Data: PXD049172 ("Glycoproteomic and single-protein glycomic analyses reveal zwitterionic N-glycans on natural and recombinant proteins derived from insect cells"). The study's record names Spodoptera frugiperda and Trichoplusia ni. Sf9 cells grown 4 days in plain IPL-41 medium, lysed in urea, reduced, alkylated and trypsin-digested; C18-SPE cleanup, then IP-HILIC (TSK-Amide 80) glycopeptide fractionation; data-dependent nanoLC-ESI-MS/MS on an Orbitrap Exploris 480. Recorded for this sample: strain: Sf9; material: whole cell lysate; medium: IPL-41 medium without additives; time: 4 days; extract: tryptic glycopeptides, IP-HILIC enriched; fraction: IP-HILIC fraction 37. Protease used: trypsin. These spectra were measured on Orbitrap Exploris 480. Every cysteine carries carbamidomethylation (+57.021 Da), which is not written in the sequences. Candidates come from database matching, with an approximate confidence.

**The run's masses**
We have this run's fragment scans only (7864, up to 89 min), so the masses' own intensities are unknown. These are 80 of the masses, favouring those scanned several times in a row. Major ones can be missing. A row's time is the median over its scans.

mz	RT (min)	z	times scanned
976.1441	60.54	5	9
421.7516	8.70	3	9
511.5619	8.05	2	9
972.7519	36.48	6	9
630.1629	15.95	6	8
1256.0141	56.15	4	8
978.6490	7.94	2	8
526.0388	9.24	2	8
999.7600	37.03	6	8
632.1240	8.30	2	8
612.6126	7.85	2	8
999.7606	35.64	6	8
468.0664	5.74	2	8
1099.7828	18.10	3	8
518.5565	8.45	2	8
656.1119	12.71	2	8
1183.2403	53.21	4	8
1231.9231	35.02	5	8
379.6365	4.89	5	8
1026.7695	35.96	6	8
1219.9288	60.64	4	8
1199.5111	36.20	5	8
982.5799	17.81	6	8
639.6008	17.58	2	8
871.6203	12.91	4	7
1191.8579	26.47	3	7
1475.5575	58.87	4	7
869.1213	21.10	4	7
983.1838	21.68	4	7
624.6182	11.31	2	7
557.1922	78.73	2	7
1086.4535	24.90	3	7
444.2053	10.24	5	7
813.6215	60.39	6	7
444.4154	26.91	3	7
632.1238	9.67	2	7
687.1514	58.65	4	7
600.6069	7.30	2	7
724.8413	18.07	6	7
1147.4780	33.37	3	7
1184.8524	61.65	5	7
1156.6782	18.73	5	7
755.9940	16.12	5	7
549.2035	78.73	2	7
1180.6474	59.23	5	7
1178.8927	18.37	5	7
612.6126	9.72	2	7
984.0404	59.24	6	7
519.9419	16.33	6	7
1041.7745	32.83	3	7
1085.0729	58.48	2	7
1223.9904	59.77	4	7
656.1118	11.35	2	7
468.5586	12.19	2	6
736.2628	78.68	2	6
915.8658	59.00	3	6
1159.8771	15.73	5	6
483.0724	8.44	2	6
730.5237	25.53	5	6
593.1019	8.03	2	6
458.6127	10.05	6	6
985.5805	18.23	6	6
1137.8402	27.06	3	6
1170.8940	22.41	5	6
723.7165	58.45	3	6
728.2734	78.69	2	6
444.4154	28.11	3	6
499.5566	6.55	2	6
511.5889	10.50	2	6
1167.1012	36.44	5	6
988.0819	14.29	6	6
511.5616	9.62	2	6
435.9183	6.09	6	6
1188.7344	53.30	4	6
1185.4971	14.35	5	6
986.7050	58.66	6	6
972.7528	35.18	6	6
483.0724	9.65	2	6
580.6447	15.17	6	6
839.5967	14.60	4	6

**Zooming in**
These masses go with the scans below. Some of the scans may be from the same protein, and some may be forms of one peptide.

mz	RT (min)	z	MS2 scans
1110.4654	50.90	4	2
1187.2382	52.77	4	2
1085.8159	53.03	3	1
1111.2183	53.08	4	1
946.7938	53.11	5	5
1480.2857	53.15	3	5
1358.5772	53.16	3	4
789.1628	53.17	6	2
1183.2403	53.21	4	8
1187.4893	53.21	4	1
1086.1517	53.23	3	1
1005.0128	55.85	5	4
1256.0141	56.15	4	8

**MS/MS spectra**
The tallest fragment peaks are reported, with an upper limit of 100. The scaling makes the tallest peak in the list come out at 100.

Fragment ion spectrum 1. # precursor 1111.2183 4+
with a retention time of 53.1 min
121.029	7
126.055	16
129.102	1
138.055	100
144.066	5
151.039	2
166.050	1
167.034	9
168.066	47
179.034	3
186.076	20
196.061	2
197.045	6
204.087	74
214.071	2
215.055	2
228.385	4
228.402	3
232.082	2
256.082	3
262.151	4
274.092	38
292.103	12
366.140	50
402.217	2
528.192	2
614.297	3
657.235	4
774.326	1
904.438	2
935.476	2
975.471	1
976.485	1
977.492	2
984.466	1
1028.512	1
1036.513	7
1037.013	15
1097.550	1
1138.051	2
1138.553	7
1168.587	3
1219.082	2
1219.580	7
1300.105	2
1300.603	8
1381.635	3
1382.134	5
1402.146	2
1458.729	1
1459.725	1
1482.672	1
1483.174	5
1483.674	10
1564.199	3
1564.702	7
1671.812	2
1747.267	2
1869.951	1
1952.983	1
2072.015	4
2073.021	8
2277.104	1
First choice: KLCPDCPLLAPLNDSR, glycosylated (about 2571 Da of glycan, composition uncertain), taking the precursor as the M+2 isotope peak (0.90)
Assigned peaks: 138.055 is HexNAc fragment | 144.066 is HexNAc fragment | 168.066 is HexNAc-2H2O | 186.076 is HexNAc-H2O | 204.087 is HexNAc | 262.151 is y2 | 274.092 is NeuAc-H2O | 292.103 is NeuAc | 366.140 is HexHexNAc | 402.217 is b3 | 528.192 is Hex2HexNAc | 614.297 is b5 | 657.235 is HexHexNAcNeuAc | 774.326 is b6 | 984.466 is b8 | 1036.513 is Y1++ | 1037.013 is Y1++ isotope | 1097.550 is b9 | 1138.051 is Y2++ | 1168.587 is b10 | 1219.082 is Y3++ | 1300.105 is Y4++ | 2072.015 is Y1 | 2073.021 is Y1 isotope

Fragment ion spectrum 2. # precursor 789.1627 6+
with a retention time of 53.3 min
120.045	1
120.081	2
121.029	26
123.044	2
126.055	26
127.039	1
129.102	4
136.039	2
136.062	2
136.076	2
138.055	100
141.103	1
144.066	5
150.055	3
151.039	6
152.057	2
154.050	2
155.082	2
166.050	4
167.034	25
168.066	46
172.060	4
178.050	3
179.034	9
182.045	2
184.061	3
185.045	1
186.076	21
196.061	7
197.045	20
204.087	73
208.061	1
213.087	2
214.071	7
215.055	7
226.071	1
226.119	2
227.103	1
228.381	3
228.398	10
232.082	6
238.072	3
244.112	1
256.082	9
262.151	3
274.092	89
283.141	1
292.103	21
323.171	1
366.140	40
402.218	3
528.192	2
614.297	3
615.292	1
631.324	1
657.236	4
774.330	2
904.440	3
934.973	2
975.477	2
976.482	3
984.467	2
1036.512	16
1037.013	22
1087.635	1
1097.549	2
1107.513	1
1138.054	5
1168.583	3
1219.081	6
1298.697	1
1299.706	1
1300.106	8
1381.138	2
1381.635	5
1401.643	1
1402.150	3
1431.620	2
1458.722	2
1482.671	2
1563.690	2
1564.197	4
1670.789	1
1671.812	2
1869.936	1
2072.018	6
First choice: KLCPDCPLLAPLN[+2861.0001]DSR (0.90)
Assigned peaks: 138.055 is HexNAc fragment | 144.066 is HexNAc fragment | 168.066 is HexNAc-2H2O | 186.076 is HexNAc-H2O | 204.087 is HexNAc | 213.087 is PD internal | 262.151 is y2 | 274.092 is NeuAc-H2O | 292.103 is NeuAc | 366.140 is HexHexNAc | 402.218 is b3 | 528.192 is Hex2HexNAc | 614.297 is b5 | 657.236 is HexHexNAcNeuAc | 774.330 is b6 | 934.973 is Y0++ | 984.467 is b8 | 1036.512 is Y1++ | 1037.013 is Y1++ isotope | 1097.549 is b9 | 1138.054 is Y2++ | 1168.583 is b10 | 1219.081 is Y3++ | 1300.106 is Y4++ | 1381.138 is Y5++ | 1381.635 is Y5++ isotope | 2072.018 is Y1

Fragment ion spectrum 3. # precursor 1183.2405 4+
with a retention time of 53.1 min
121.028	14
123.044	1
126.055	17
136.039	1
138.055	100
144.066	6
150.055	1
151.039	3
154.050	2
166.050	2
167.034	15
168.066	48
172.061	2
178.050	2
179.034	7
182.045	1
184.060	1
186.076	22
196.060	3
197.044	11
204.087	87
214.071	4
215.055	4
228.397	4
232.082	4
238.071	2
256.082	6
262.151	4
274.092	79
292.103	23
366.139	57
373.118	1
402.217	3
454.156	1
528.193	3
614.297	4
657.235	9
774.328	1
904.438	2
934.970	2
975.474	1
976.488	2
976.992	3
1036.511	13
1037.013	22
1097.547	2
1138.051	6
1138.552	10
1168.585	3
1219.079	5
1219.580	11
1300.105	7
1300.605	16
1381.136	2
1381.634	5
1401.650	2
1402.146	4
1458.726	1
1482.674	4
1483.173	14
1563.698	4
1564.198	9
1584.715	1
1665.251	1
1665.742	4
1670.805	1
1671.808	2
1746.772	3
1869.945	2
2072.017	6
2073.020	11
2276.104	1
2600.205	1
First choice: KLCPDCPLLAPLN[+2861.0001]DSR (0.90)
Assigned peaks: 138.055 is HexNAc fragment | 144.066 is HexNAc fragment | 168.066 is HexNAc-2H2O | 186.076 is HexNAc-H2O | 204.087 is HexNAc | 262.151 is y2 | 274.092 is NeuAc-H2O | 292.103 is NeuAc | 366.139 is HexHexNAc | 373.118 is CPD internal | 402.217 is b3 | 528.193 is Hex2HexNAc | 614.297 is b5 | 657.235 is HexHexNAcNeuAc | 774.328 is b6 | 934.970 is Y0++ | 1036.511 is Y1++ | 1037.013 is Y1++ isotope | 1097.547 is b9 | 1138.051 is Y2++ | 1138.552 is Y2++ isotope | 1168.585 is b10 | 1219.079 is Y3++ | 1219.580 is Y3++ isotope | 1300.105 is Y4++ | 1300.605 is Y4++ isotope | 1381.136 is Y5++ | 1381.634 is Y5++ isotope | 2072.017 is Y1 | 2073.020 is Y1 isotope

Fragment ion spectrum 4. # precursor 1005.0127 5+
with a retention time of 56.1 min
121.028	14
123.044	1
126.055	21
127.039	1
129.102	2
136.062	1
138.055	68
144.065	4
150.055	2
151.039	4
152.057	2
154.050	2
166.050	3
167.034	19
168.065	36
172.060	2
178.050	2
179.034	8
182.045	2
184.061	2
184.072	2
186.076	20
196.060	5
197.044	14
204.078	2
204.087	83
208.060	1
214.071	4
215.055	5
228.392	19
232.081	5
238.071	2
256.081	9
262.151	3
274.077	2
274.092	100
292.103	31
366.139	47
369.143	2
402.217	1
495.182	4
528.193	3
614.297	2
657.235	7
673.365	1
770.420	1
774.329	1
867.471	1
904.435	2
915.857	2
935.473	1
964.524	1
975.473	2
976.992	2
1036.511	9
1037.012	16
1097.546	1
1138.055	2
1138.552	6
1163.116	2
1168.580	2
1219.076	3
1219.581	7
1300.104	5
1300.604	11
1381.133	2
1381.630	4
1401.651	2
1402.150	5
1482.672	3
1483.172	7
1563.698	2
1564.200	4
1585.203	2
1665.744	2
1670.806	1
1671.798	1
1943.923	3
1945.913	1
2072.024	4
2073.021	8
First choice: KLCPDCPLLAPLN[+3152.0955]DSR (0.90)
Assigned peaks: 138.055 is HexNAc fragment | 144.065 is HexNAc fragment | 168.065 is HexNAc-2H2O | 186.076 is HexNAc-H2O | 204.087 is HexNAc | 262.151 is y2 | 274.092 is NeuAc-H2O | 292.103 is NeuAc | 366.139 is HexHexNAc | 402.217 is b3 | 528.193 is Hex2HexNAc | 614.297 is b5 | 657.235 is HexHexNAcNeuAc | 774.329 is b6 | 867.471 is y8-H2O | 1036.511 is Y1++ | 1037.012 is Y1++ isotope | 1097.546 is b9 | 1138.055 is Y2++ | 1138.552 is Y2++ isotope | 1168.580 is b10 | 1219.076 is Y3++ | 1219.581 is Y3++ isotope | 1300.104 is Y4++ | 1300.604 is Y4++ isotope | 1381.133 is Y5++ | 1381.630 is Y5++ isotope | 2072.024 is Y1 | 2073.021 is Y1 isotope

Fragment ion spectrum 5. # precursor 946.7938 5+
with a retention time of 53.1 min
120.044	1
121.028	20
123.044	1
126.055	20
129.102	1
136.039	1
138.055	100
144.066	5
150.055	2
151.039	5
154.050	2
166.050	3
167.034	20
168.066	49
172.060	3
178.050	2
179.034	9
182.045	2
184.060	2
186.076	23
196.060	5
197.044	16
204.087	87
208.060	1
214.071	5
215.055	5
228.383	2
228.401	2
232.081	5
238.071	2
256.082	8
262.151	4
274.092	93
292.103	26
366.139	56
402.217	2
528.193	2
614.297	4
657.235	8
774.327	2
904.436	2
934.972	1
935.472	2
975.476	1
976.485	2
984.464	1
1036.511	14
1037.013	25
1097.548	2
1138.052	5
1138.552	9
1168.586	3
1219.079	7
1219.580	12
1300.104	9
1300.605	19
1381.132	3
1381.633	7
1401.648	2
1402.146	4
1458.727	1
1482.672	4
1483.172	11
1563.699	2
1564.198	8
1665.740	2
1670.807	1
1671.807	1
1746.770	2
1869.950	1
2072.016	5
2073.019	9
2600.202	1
First choice: KLCPDCPLLAPLN[+2861.0001]DSR (0.90)
Assigned peaks: 138.055 is HexNAc fragment | 144.066 is HexNAc fragment | 168.066 is HexNAc-2H2O | 186.076 is HexNAc-H2O | 204.087 is HexNAc | 262.151 is y2 | 274.092 is NeuAc-H2O | 292.103 is NeuAc | 366.139 is HexHexNAc | 402.217 is b3 | 528.193 is Hex2HexNAc | 614.297 is b5 | 657.235 is HexHexNAcNeuAc | 774.327 is b6 | 934.972 is Y0++ | 935.472 is Y0++ isotope | 984.464 is b8 | 1036.511 is Y1++ | 1037.013 is Y1++ isotope | 1097.548 is b9 | 1138.052 is Y2++ | 1138.552 is Y2++ isotope | 1168.586 is b10 | 1219.079 is Y3++ | 1219.580 is Y3++ isotope | 1300.104 is Y4++ | 1300.605 is Y4++ isotope | 1381.132 is Y5++ | 1381.633 is Y5++ isotope | 2072.016 is Y1 | 2073.019 is Y1 isotope

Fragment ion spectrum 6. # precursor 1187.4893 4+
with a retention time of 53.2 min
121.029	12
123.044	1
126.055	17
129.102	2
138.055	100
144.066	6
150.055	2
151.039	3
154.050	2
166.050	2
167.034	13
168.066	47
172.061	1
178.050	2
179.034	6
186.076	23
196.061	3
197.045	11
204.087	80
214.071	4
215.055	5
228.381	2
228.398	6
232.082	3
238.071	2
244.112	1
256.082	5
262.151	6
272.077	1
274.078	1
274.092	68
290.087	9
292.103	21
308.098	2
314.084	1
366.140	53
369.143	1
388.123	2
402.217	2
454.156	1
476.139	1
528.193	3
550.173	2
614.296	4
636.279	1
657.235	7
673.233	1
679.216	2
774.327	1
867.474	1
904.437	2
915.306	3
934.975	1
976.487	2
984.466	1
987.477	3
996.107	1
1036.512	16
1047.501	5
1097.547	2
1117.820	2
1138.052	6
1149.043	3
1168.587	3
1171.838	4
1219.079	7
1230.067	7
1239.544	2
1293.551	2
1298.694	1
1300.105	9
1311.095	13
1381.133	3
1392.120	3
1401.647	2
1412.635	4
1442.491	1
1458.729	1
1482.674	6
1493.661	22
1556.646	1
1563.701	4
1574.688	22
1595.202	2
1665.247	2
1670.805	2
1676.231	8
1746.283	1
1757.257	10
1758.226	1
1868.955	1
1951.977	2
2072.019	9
First choice: KLCPDCPLLAPLN[+2876.9950]DSR selected as M+1 (0.90)
Assigned peaks: 138.055 is HexNAc fragment | 144.066 is HexNAc fragment | 168.066 is HexNAc-2H2O | 186.076 is HexNAc-H2O | 204.087 is HexNAc | 262.151 is y2 | 274.092 is NeuAc-H2O | 290.087 is NeuGc-H2O | 292.103 is NeuAc | 308.098 is NeuGc | 366.140 is HexHexNAc | 402.217 is b3 | 528.193 is Hex2HexNAc | 614.296 is b5 | 657.235 is HexHexNAcNeuAc | 774.327 is b6 | 867.474 is y8-H2O | 934.975 is Y0++ | 984.466 is b8 | 1036.512 is Y1++ | 1097.547 is b9 | 1138.052 is Y2++ | 1168.587 is b10 | 1219.079 is Y3++ | 1300.105 is Y4++ | 1381.133 is Y5++ | 2072.019 is Y1

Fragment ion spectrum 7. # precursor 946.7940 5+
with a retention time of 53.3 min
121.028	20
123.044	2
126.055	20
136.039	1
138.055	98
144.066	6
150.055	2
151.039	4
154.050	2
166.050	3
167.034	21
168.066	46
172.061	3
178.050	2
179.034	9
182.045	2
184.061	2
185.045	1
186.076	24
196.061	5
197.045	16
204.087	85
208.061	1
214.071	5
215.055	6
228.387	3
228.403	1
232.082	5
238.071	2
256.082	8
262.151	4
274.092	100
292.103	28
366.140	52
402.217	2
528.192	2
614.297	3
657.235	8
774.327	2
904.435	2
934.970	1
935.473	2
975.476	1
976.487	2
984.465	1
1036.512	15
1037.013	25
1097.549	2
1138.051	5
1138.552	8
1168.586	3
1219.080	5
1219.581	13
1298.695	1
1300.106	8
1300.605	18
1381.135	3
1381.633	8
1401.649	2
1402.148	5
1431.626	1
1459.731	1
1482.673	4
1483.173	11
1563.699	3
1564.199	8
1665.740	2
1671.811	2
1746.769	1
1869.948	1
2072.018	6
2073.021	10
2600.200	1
First choice: KLCPDCPLLAPLN[+2861.0001]DSR (0.90)
Assigned peaks: 138.055 is HexNAc fragment | 144.066 is HexNAc fragment | 168.066 is HexNAc-2H2O | 186.076 is HexNAc-H2O | 204.087 is HexNAc | 262.151 is y2 | 274.092 is NeuAc-H2O | 292.103 is NeuAc | 366.140 is HexHexNAc | 402.217 is b3 | 528.192 is Hex2HexNAc | 614.297 is b5 | 657.235 is HexHexNAcNeuAc | 774.327 is b6 | 934.970 is Y0++ | 935.473 is Y0++ isotope | 984.465 is b8 | 1036.512 is Y1++ | 1037.013 is Y1++ isotope | 1097.549 is b9 | 1138.051 is Y2++ | 1138.552 is Y2++ isotope | 1168.586 is b10 | 1219.080 is Y3++ | 1219.581 is Y3++ isotope | 1300.106 is Y4++ | 1300.605 is Y4++ isotope | 1381.135 is Y5++ | 1381.633 is Y5++ isotope | 2072.018 is Y1 | 2073.021 is Y1 isotope

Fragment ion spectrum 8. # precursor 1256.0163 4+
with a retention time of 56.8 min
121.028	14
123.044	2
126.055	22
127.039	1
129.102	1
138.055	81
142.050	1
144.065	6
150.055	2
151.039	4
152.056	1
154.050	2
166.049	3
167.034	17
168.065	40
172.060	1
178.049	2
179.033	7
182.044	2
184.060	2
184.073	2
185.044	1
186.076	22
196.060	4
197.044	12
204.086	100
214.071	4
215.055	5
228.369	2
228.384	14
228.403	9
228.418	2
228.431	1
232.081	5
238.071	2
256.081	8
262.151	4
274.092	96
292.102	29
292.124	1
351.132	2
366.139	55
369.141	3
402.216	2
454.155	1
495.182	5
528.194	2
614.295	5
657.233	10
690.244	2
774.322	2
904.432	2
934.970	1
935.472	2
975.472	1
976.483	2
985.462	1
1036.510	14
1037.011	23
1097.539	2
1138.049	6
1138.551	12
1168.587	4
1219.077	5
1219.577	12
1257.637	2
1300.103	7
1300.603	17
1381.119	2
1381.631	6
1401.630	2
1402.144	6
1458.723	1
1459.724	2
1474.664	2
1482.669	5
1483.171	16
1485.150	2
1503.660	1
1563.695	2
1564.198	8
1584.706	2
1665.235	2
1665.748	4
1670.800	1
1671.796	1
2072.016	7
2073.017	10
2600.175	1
First choice: KLCPDCPLLAPLN[+3152.0955]DSR (0.90)
Assigned peaks: 138.055 is HexNAc fragment | 144.065 is HexNAc fragment | 168.065 is HexNAc-2H2O | 186.076 is HexNAc-H2O | 204.086 is HexNAc | 262.151 is y2 | 274.092 is NeuAc-H2O | 292.102 is NeuAc | 366.139 is HexHexNAc | 402.216 is b3 | 528.194 is Hex2HexNAc | 614.295 is b5 | 657.233 is HexHexNAcNeuAc | 774.322 is b6 | 934.970 is Y0++ | 935.472 is Y0++ isotope | 1036.510 is Y1++ | 1037.011 is Y1++ isotope | 1097.539 is b9 | 1138.049 is Y2++ | 1138.551 is Y2++ isotope | 1168.587 is b10 | 1219.077 is Y3++ | 1219.577 is Y3++ isotope | 1300.103 is Y4++ | 1300.603 is Y4++ isotope | 1381.119 is Y5++ | 1381.631 is Y5++ isotope | 2072.016 is Y1 | 2073.017 is Y1 isotope

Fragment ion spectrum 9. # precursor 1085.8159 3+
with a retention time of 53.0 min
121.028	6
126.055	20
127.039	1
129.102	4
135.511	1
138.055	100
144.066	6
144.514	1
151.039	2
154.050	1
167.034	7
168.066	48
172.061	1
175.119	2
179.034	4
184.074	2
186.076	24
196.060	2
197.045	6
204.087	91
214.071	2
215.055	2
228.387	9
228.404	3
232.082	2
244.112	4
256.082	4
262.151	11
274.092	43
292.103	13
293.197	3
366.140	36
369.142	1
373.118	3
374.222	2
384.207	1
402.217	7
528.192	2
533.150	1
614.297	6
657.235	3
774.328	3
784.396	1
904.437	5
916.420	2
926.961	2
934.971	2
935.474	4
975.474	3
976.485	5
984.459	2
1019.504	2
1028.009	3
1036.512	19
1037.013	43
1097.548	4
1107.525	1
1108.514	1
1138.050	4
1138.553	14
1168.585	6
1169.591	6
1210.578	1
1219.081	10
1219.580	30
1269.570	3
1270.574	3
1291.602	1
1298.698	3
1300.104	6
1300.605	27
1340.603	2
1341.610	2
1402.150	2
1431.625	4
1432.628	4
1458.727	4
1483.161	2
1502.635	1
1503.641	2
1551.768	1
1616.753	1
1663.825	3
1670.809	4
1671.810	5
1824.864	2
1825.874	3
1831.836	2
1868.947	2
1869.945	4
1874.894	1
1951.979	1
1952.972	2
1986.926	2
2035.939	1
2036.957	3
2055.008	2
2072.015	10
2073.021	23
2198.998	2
First choice: KLCPDCPLLAPLN[+1386.4920]DSR (0.90)
Assigned peaks: 138.055 is HexNAc fragment | 144.066 is HexNAc fragment | 168.066 is HexNAc-2H2O | 175.119 is y1 | 186.076 is HexNAc-H2O | 204.087 is HexNAc | 262.151 is y2 | 274.092 is NeuAc-H2O | 292.103 is NeuAc | 366.140 is HexHexNAc | 373.118 is CPD internal | 374.222 is a3 | 384.207 is b3-H2O | 402.217 is b3 | 528.192 is Hex2HexNAc | 533.150 is CPDC internal | 614.297 is b5 | 657.235 is HexHexNAcNeuAc | 774.328 is b6 | 934.971 is Y0++ | 935.474 is Y0++ isotope | 984.459 is b8 | 1036.512 is Y1++ | 1037.013 is Y1++ isotope | 1097.548 is b9 | 1138.050 is Y2++ | 1168.585 is b10 | 1169.591 is b10 isotope | 1219.081 is Y3++ | 1219.580 is Y3++ isotope | 1300.104 is Y4++ | 1868.947 is Y0 | 1869.945 is Y0 isotope | 2072.015 is Y1 | 2073.021 is Y1 isotope

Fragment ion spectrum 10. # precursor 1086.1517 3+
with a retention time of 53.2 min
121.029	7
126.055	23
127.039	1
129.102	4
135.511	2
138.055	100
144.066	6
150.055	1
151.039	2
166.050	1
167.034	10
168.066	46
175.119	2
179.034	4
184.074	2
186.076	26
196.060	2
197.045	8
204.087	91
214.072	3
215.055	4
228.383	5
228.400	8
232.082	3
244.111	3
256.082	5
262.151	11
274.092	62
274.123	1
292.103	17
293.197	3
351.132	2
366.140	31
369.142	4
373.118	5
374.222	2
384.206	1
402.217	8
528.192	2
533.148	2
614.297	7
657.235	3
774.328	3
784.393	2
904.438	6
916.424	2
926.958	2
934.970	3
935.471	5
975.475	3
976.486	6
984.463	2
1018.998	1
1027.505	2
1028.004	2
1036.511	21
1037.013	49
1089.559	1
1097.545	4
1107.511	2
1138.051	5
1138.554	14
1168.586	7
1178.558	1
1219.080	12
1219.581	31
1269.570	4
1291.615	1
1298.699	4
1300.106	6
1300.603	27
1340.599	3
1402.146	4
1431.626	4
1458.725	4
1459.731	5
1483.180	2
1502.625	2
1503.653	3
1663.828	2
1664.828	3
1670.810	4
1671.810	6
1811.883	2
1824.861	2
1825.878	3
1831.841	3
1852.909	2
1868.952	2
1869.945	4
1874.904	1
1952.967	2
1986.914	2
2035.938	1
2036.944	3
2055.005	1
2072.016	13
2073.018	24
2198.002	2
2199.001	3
First choice: KLCPDCPLLAPLN[+1386.4920]DSR selected as M+1 (0.90)
Assigned peaks: 138.055 is HexNAc fragment | 144.066 is HexNAc fragment | 168.066 is HexNAc-2H2O | 175.119 is y1 | 186.076 is HexNAc-H2O | 204.087 is HexNAc | 262.151 is y2 | 274.092 is NeuAc-H2O | 274.123 is LC internal | 292.103 is NeuAc | 366.140 is HexHexNAc | 373.118 is CPD internal | 374.222 is a3 | 384.206 is b3-H2O | 402.217 is b3 | 528.192 is Hex2HexNAc | 533.148 is CPDC internal | 614.297 is b5 | 657.235 is HexHexNAcNeuAc | 774.328 is b6 | 934.970 is Y0++ | 935.471 is Y0++ isotope | 984.463 is b8 | 1036.511 is Y1++ | 1037.013 is Y1++ isotope | 1097.545 is b9 | 1138.051 is Y2++ | 1138.554 is Y2++ isotope | 1168.586 is b10 | 1219.080 is Y3++ | 1219.581 is Y3++ isotope | 1300.106 is Y4++ | 1300.603 is Y4++ isotope | 1868.952 is Y0 | 1869.945 is Y0 isotope | 2072.016 is Y1 | 2073.018 is Y1 isotope

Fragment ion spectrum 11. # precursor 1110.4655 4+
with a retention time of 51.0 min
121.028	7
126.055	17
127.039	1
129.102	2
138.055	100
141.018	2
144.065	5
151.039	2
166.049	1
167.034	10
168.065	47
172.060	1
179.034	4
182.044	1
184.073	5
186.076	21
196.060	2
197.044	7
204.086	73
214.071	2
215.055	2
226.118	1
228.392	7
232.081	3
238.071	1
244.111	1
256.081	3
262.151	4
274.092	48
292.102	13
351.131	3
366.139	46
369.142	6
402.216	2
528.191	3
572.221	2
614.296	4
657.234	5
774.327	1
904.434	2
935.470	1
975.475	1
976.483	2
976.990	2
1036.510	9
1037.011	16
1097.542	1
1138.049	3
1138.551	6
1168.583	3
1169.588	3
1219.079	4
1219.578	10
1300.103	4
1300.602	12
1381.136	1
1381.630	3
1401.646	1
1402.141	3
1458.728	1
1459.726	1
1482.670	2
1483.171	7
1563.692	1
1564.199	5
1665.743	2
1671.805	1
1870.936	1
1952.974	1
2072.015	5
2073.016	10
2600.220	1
First choice: KLCPDCPLLAPLN[+2569.9046]DSR (0.90)
Assigned peaks: 138.055 is HexNAc fragment | 144.065 is HexNAc fragment | 168.065 is HexNAc-2H2O | 186.076 is HexNAc-H2O | 204.086 is HexNAc | 262.151 is y2 | 274.092 is NeuAc-H2O | 292.102 is NeuAc | 366.139 is HexHexNAc | 402.216 is b3 | 528.191 is Hex2HexNAc | 614.296 is b5 | 657.234 is HexHexNAcNeuAc | 774.327 is b6 | 1036.510 is Y1++ | 1037.011 is Y1++ isotope | 1097.542 is b9 | 1138.049 is Y2++ | 1138.551 is Y2++ isotope | 1168.583 is b10 | 1169.588 is b10 isotope | 1219.079 is Y3++ | 1219.578 is Y3++ isotope | 1300.103 is Y4++ | 1381.136 is Y5++ | 1381.630 is Y5++ isotope | 2072.015 is Y1 | 2073.016 is Y1 isotope

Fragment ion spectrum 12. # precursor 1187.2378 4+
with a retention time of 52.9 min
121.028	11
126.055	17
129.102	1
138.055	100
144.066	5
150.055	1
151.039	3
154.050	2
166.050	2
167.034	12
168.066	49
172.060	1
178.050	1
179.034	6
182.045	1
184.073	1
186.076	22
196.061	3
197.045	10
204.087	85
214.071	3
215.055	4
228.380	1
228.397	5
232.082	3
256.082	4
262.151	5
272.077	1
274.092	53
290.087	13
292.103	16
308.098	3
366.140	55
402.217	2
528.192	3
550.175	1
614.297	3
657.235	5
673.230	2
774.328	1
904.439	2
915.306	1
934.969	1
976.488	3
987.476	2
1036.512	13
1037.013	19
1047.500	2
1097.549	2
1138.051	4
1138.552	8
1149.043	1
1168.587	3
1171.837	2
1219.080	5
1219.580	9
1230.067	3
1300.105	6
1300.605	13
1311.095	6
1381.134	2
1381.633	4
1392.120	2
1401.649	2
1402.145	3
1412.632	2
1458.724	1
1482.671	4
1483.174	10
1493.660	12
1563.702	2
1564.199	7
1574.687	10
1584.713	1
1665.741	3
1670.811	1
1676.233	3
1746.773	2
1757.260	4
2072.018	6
First choice: KLCPDCPLLAPLN[+2876.9950]DSR (0.90)
Assigned peaks: 138.055 is HexNAc fragment | 144.066 is HexNAc fragment | 168.066 is HexNAc-2H2O | 186.076 is HexNAc-H2O | 204.087 is HexNAc | 262.151 is y2 | 274.092 is NeuAc-H2O | 290.087 is NeuGc-H2O | 292.103 is NeuAc | 308.098 is NeuGc | 366.140 is HexHexNAc | 402.217 is b3 | 528.192 is Hex2HexNAc | 614.297 is b5 | 657.235 is HexHexNAcNeuAc | 774.328 is b6 | 934.969 is Y0++ | 1036.512 is Y1++ | 1037.013 is Y1++ isotope | 1097.549 is b9 | 1138.051 is Y2++ | 1138.552 is Y2++ isotope | 1168.587 is b10 | 1219.080 is Y3++ | 1219.580 is Y3++ isotope | 1300.105 is Y4++ | 1300.605 is Y4++ isotope | 1381.134 is Y5++ | 1381.633 is Y5++ isotope | 2072.018 is Y1

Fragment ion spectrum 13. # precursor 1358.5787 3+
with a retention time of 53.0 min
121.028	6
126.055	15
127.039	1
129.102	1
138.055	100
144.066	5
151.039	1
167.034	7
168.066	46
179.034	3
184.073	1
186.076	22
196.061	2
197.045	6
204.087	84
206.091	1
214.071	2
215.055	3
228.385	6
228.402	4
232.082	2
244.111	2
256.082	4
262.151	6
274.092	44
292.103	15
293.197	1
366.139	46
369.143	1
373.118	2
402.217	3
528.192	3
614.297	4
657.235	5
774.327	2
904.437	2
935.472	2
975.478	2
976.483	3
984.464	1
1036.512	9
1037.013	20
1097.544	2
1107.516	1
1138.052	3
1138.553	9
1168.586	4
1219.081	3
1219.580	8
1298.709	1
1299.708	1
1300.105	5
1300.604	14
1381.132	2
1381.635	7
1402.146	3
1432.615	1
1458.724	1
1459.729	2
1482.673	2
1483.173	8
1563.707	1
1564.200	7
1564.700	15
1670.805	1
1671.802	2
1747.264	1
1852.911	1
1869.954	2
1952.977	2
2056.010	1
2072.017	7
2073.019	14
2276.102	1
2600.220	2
First choice: KLCPDCPLLAPLN[+2204.7724]DSR (0.90)
Assigned peaks: 138.055 is HexNAc fragment | 144.066 is HexNAc fragment | 168.066 is HexNAc-2H2O | 186.076 is HexNAc-H2O | 204.087 is HexNAc | 262.151 is y2 | 274.092 is NeuAc-H2O | 292.103 is NeuAc | 366.139 is HexHexNAc | 373.118 is CPD internal | 402.217 is b3 | 528.192 is Hex2HexNAc | 614.297 is b5 | 657.235 is HexHexNAcNeuAc | 774.327 is b6 | 984.464 is b8 | 1036.512 is Y1++ | 1037.013 is Y1++ isotope | 1097.544 is b9 | 1138.052 is Y2++ | 1138.553 is Y2++ isotope | 1168.586 is b10 | 1219.081 is Y3++ | 1219.580 is Y3++ isotope | 1300.105 is Y4++ | 1300.604 is Y4++ isotope | 1381.132 is Y5++ | 2072.017 is Y1 | 2073.019 is Y1 isotope

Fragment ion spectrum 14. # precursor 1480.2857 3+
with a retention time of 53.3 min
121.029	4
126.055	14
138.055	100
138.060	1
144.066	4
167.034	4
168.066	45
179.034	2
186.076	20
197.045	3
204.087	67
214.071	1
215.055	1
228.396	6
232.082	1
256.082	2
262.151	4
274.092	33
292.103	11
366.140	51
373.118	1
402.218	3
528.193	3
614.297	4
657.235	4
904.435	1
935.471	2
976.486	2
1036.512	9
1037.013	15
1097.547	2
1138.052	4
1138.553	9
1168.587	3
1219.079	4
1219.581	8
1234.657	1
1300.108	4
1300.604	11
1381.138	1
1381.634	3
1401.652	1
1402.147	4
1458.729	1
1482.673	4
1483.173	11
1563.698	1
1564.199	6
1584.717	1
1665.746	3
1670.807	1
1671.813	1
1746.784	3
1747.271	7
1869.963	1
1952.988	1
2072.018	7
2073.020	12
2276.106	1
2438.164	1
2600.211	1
First choice: KLCPDCPLLAPLN[+2569.9046]DSR (0.90)
Assigned peaks: 138.055 is HexNAc fragment | 144.066 is HexNAc fragment | 168.066 is HexNAc-2H2O | 186.076 is HexNAc-H2O | 204.087 is HexNAc | 262.151 is y2 | 274.092 is NeuAc-H2O | 292.103 is NeuAc | 366.140 is HexHexNAc | 373.118 is CPD internal | 402.218 is b3 | 528.193 is Hex2HexNAc | 614.297 is b5 | 657.235 is HexHexNAcNeuAc | 1036.512 is Y1++ | 1037.013 is Y1++ isotope | 1097.547 is b9 | 1138.052 is Y2++ | 1138.553 is Y2++ isotope | 1168.587 is b10 | 1219.079 is Y3++ | 1219.581 is Y3++ isotope | 1300.108 is Y4++ | 1300.604 is Y4++ isotope | 1381.138 is Y5++ | 1381.634 is Y5++ isotope | 2072.018 is Y1 | 2073.020 is Y1 isotope

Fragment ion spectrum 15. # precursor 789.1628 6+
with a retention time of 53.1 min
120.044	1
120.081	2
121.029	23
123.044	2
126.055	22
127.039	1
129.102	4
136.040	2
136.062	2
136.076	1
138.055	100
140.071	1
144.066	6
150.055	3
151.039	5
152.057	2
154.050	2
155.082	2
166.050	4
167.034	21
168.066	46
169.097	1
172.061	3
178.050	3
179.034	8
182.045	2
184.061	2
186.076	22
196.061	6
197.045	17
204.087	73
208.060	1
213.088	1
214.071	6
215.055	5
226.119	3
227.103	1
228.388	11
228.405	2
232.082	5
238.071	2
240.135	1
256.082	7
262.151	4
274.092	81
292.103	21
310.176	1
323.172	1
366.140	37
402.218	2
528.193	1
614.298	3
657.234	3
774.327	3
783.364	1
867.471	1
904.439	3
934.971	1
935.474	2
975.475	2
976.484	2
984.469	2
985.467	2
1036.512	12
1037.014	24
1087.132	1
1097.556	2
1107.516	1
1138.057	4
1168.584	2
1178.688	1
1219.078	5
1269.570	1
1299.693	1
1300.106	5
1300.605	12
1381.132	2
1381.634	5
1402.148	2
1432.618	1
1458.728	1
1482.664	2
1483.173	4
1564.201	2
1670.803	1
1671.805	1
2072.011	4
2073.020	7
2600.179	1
First choice: KLCPDCPLLAPLN[+2861.0001]DSR (0.90)
Assigned peaks: 138.055 is HexNAc fragment | 144.066 is HexNAc fragment | 168.066 is HexNAc-2H2O | 169.097 is AP internal | 186.076 is HexNAc-H2O | 204.087 is HexNAc | 213.088 is PD internal | 262.151 is y2 | 274.092 is NeuAc-H2O | 292.103 is NeuAc | 366.140 is HexHexNAc | 402.218 is b3 | 528.193 is Hex2HexNAc | 614.298 is b5 | 657.234 is HexHexNAcNeuAc | 774.327 is b6 | 867.471 is y8-H2O | 934.971 is Y0++ | 935.474 is Y0++ isotope | 984.469 is b8 | 985.467 is b8 isotope | 1036.512 is Y1++ | 1037.014 is Y1++ isotope | 1097.556 is b9 | 1138.057 is Y2++ | 1168.584 is b10 | 1219.078 is Y3++ | 1300.106 is Y4++ | 1300.605 is Y4++ isotope | 1381.132 is Y5++ | 1381.634 is Y5++ isotope | 2072.011 is Y1 | 2073.020 is Y1 isotope

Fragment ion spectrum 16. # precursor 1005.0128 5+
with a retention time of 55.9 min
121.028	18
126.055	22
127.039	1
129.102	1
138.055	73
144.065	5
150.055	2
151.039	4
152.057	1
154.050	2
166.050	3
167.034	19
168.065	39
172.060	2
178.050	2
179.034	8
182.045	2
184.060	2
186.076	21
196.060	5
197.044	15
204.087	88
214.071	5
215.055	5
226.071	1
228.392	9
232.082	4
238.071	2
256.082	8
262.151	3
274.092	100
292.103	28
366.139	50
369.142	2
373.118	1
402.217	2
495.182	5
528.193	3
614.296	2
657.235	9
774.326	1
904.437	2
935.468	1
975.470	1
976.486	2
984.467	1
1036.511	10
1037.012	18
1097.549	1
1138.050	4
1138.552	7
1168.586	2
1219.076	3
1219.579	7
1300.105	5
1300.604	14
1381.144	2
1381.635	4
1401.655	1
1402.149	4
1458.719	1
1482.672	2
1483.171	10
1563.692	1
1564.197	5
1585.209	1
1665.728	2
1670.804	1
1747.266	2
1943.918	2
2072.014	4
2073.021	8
First choice: KLCPDCPLLAPLN[+3152.0955]DSR (0.90)
Assigned peaks: 138.055 is HexNAc fragment | 144.065 is HexNAc fragment | 168.065 is HexNAc-2H2O | 186.076 is HexNAc-H2O | 204.087 is HexNAc | 262.151 is y2 | 274.092 is NeuAc-H2O | 292.103 is NeuAc | 366.139 is HexHexNAc | 373.118 is CPD internal | 402.217 is b3 | 528.193 is Hex2HexNAc | 614.296 is b5 | 657.235 is HexHexNAcNeuAc | 774.326 is b6 | 984.467 is b8 | 1036.511 is Y1++ | 1037.012 is Y1++ isotope | 1097.549 is b9 | 1138.050 is Y2++ | 1138.552 is Y2++ isotope | 1168.586 is b10 | 1219.076 is Y3++ | 1219.579 is Y3++ isotope | 1300.105 is Y4++ | 1300.604 is Y4++ isotope | 2072.014 is Y1 | 2073.021 is Y1 isotope

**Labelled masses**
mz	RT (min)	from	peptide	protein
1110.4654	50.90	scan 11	KLCPDCPLLAPLN[+2569.9046]DSR	AHSG of Bos taurus, a contaminant
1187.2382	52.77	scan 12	KLCPDCPLLAPLN[+2876.9950]DSR	AHSG of Bos taurus, a contaminant
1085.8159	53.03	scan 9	KLCPDCPLLAPLN[+1386.4920]DSR	AHSG of Bos taurus, a contaminant
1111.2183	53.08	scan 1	KLCPDCPLLAPLNDSR, glycosylated (about 2571 Da of glycan, composition uncertain), taking the precursor as the M+2 isotope peak	AHSG of Bos taurus, a contaminant
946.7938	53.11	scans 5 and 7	KLCPDCPLLAPLN[+2861.0001]DSR	AHSG of Bos taurus, a contaminant
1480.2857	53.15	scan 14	KLCPDCPLLAPLN[+2569.9046]DSR	AHSG of Bos taurus, a contaminant
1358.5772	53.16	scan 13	KLCPDCPLLAPLN[+2204.7724]DSR	AHSG of Bos taurus, a contaminant
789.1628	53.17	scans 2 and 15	KLCPDCPLLAPLN[+2861.0001]DSR	AHSG of Bos taurus, a contaminant
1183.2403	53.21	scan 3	KLCPDCPLLAPLN[+2861.0001]DSR	AHSG of Bos taurus, a contaminant
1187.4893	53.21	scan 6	KLCPDCPLLAPLN[+2876.9950]DSR selected as M+1	AHSG of Bos taurus, a contaminant
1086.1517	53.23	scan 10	KLCPDCPLLAPLN[+1386.4920]DSR selected as M+1	AHSG of Bos taurus, a contaminant
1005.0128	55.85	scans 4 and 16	KLCPDCPLLAPLN[+3152.0955]DSR	AHSG of Bos taurus, a contaminant
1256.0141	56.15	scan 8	KLCPDCPLLAPLN[+3152.0955]DSR	AHSG of Bos taurus, a contaminant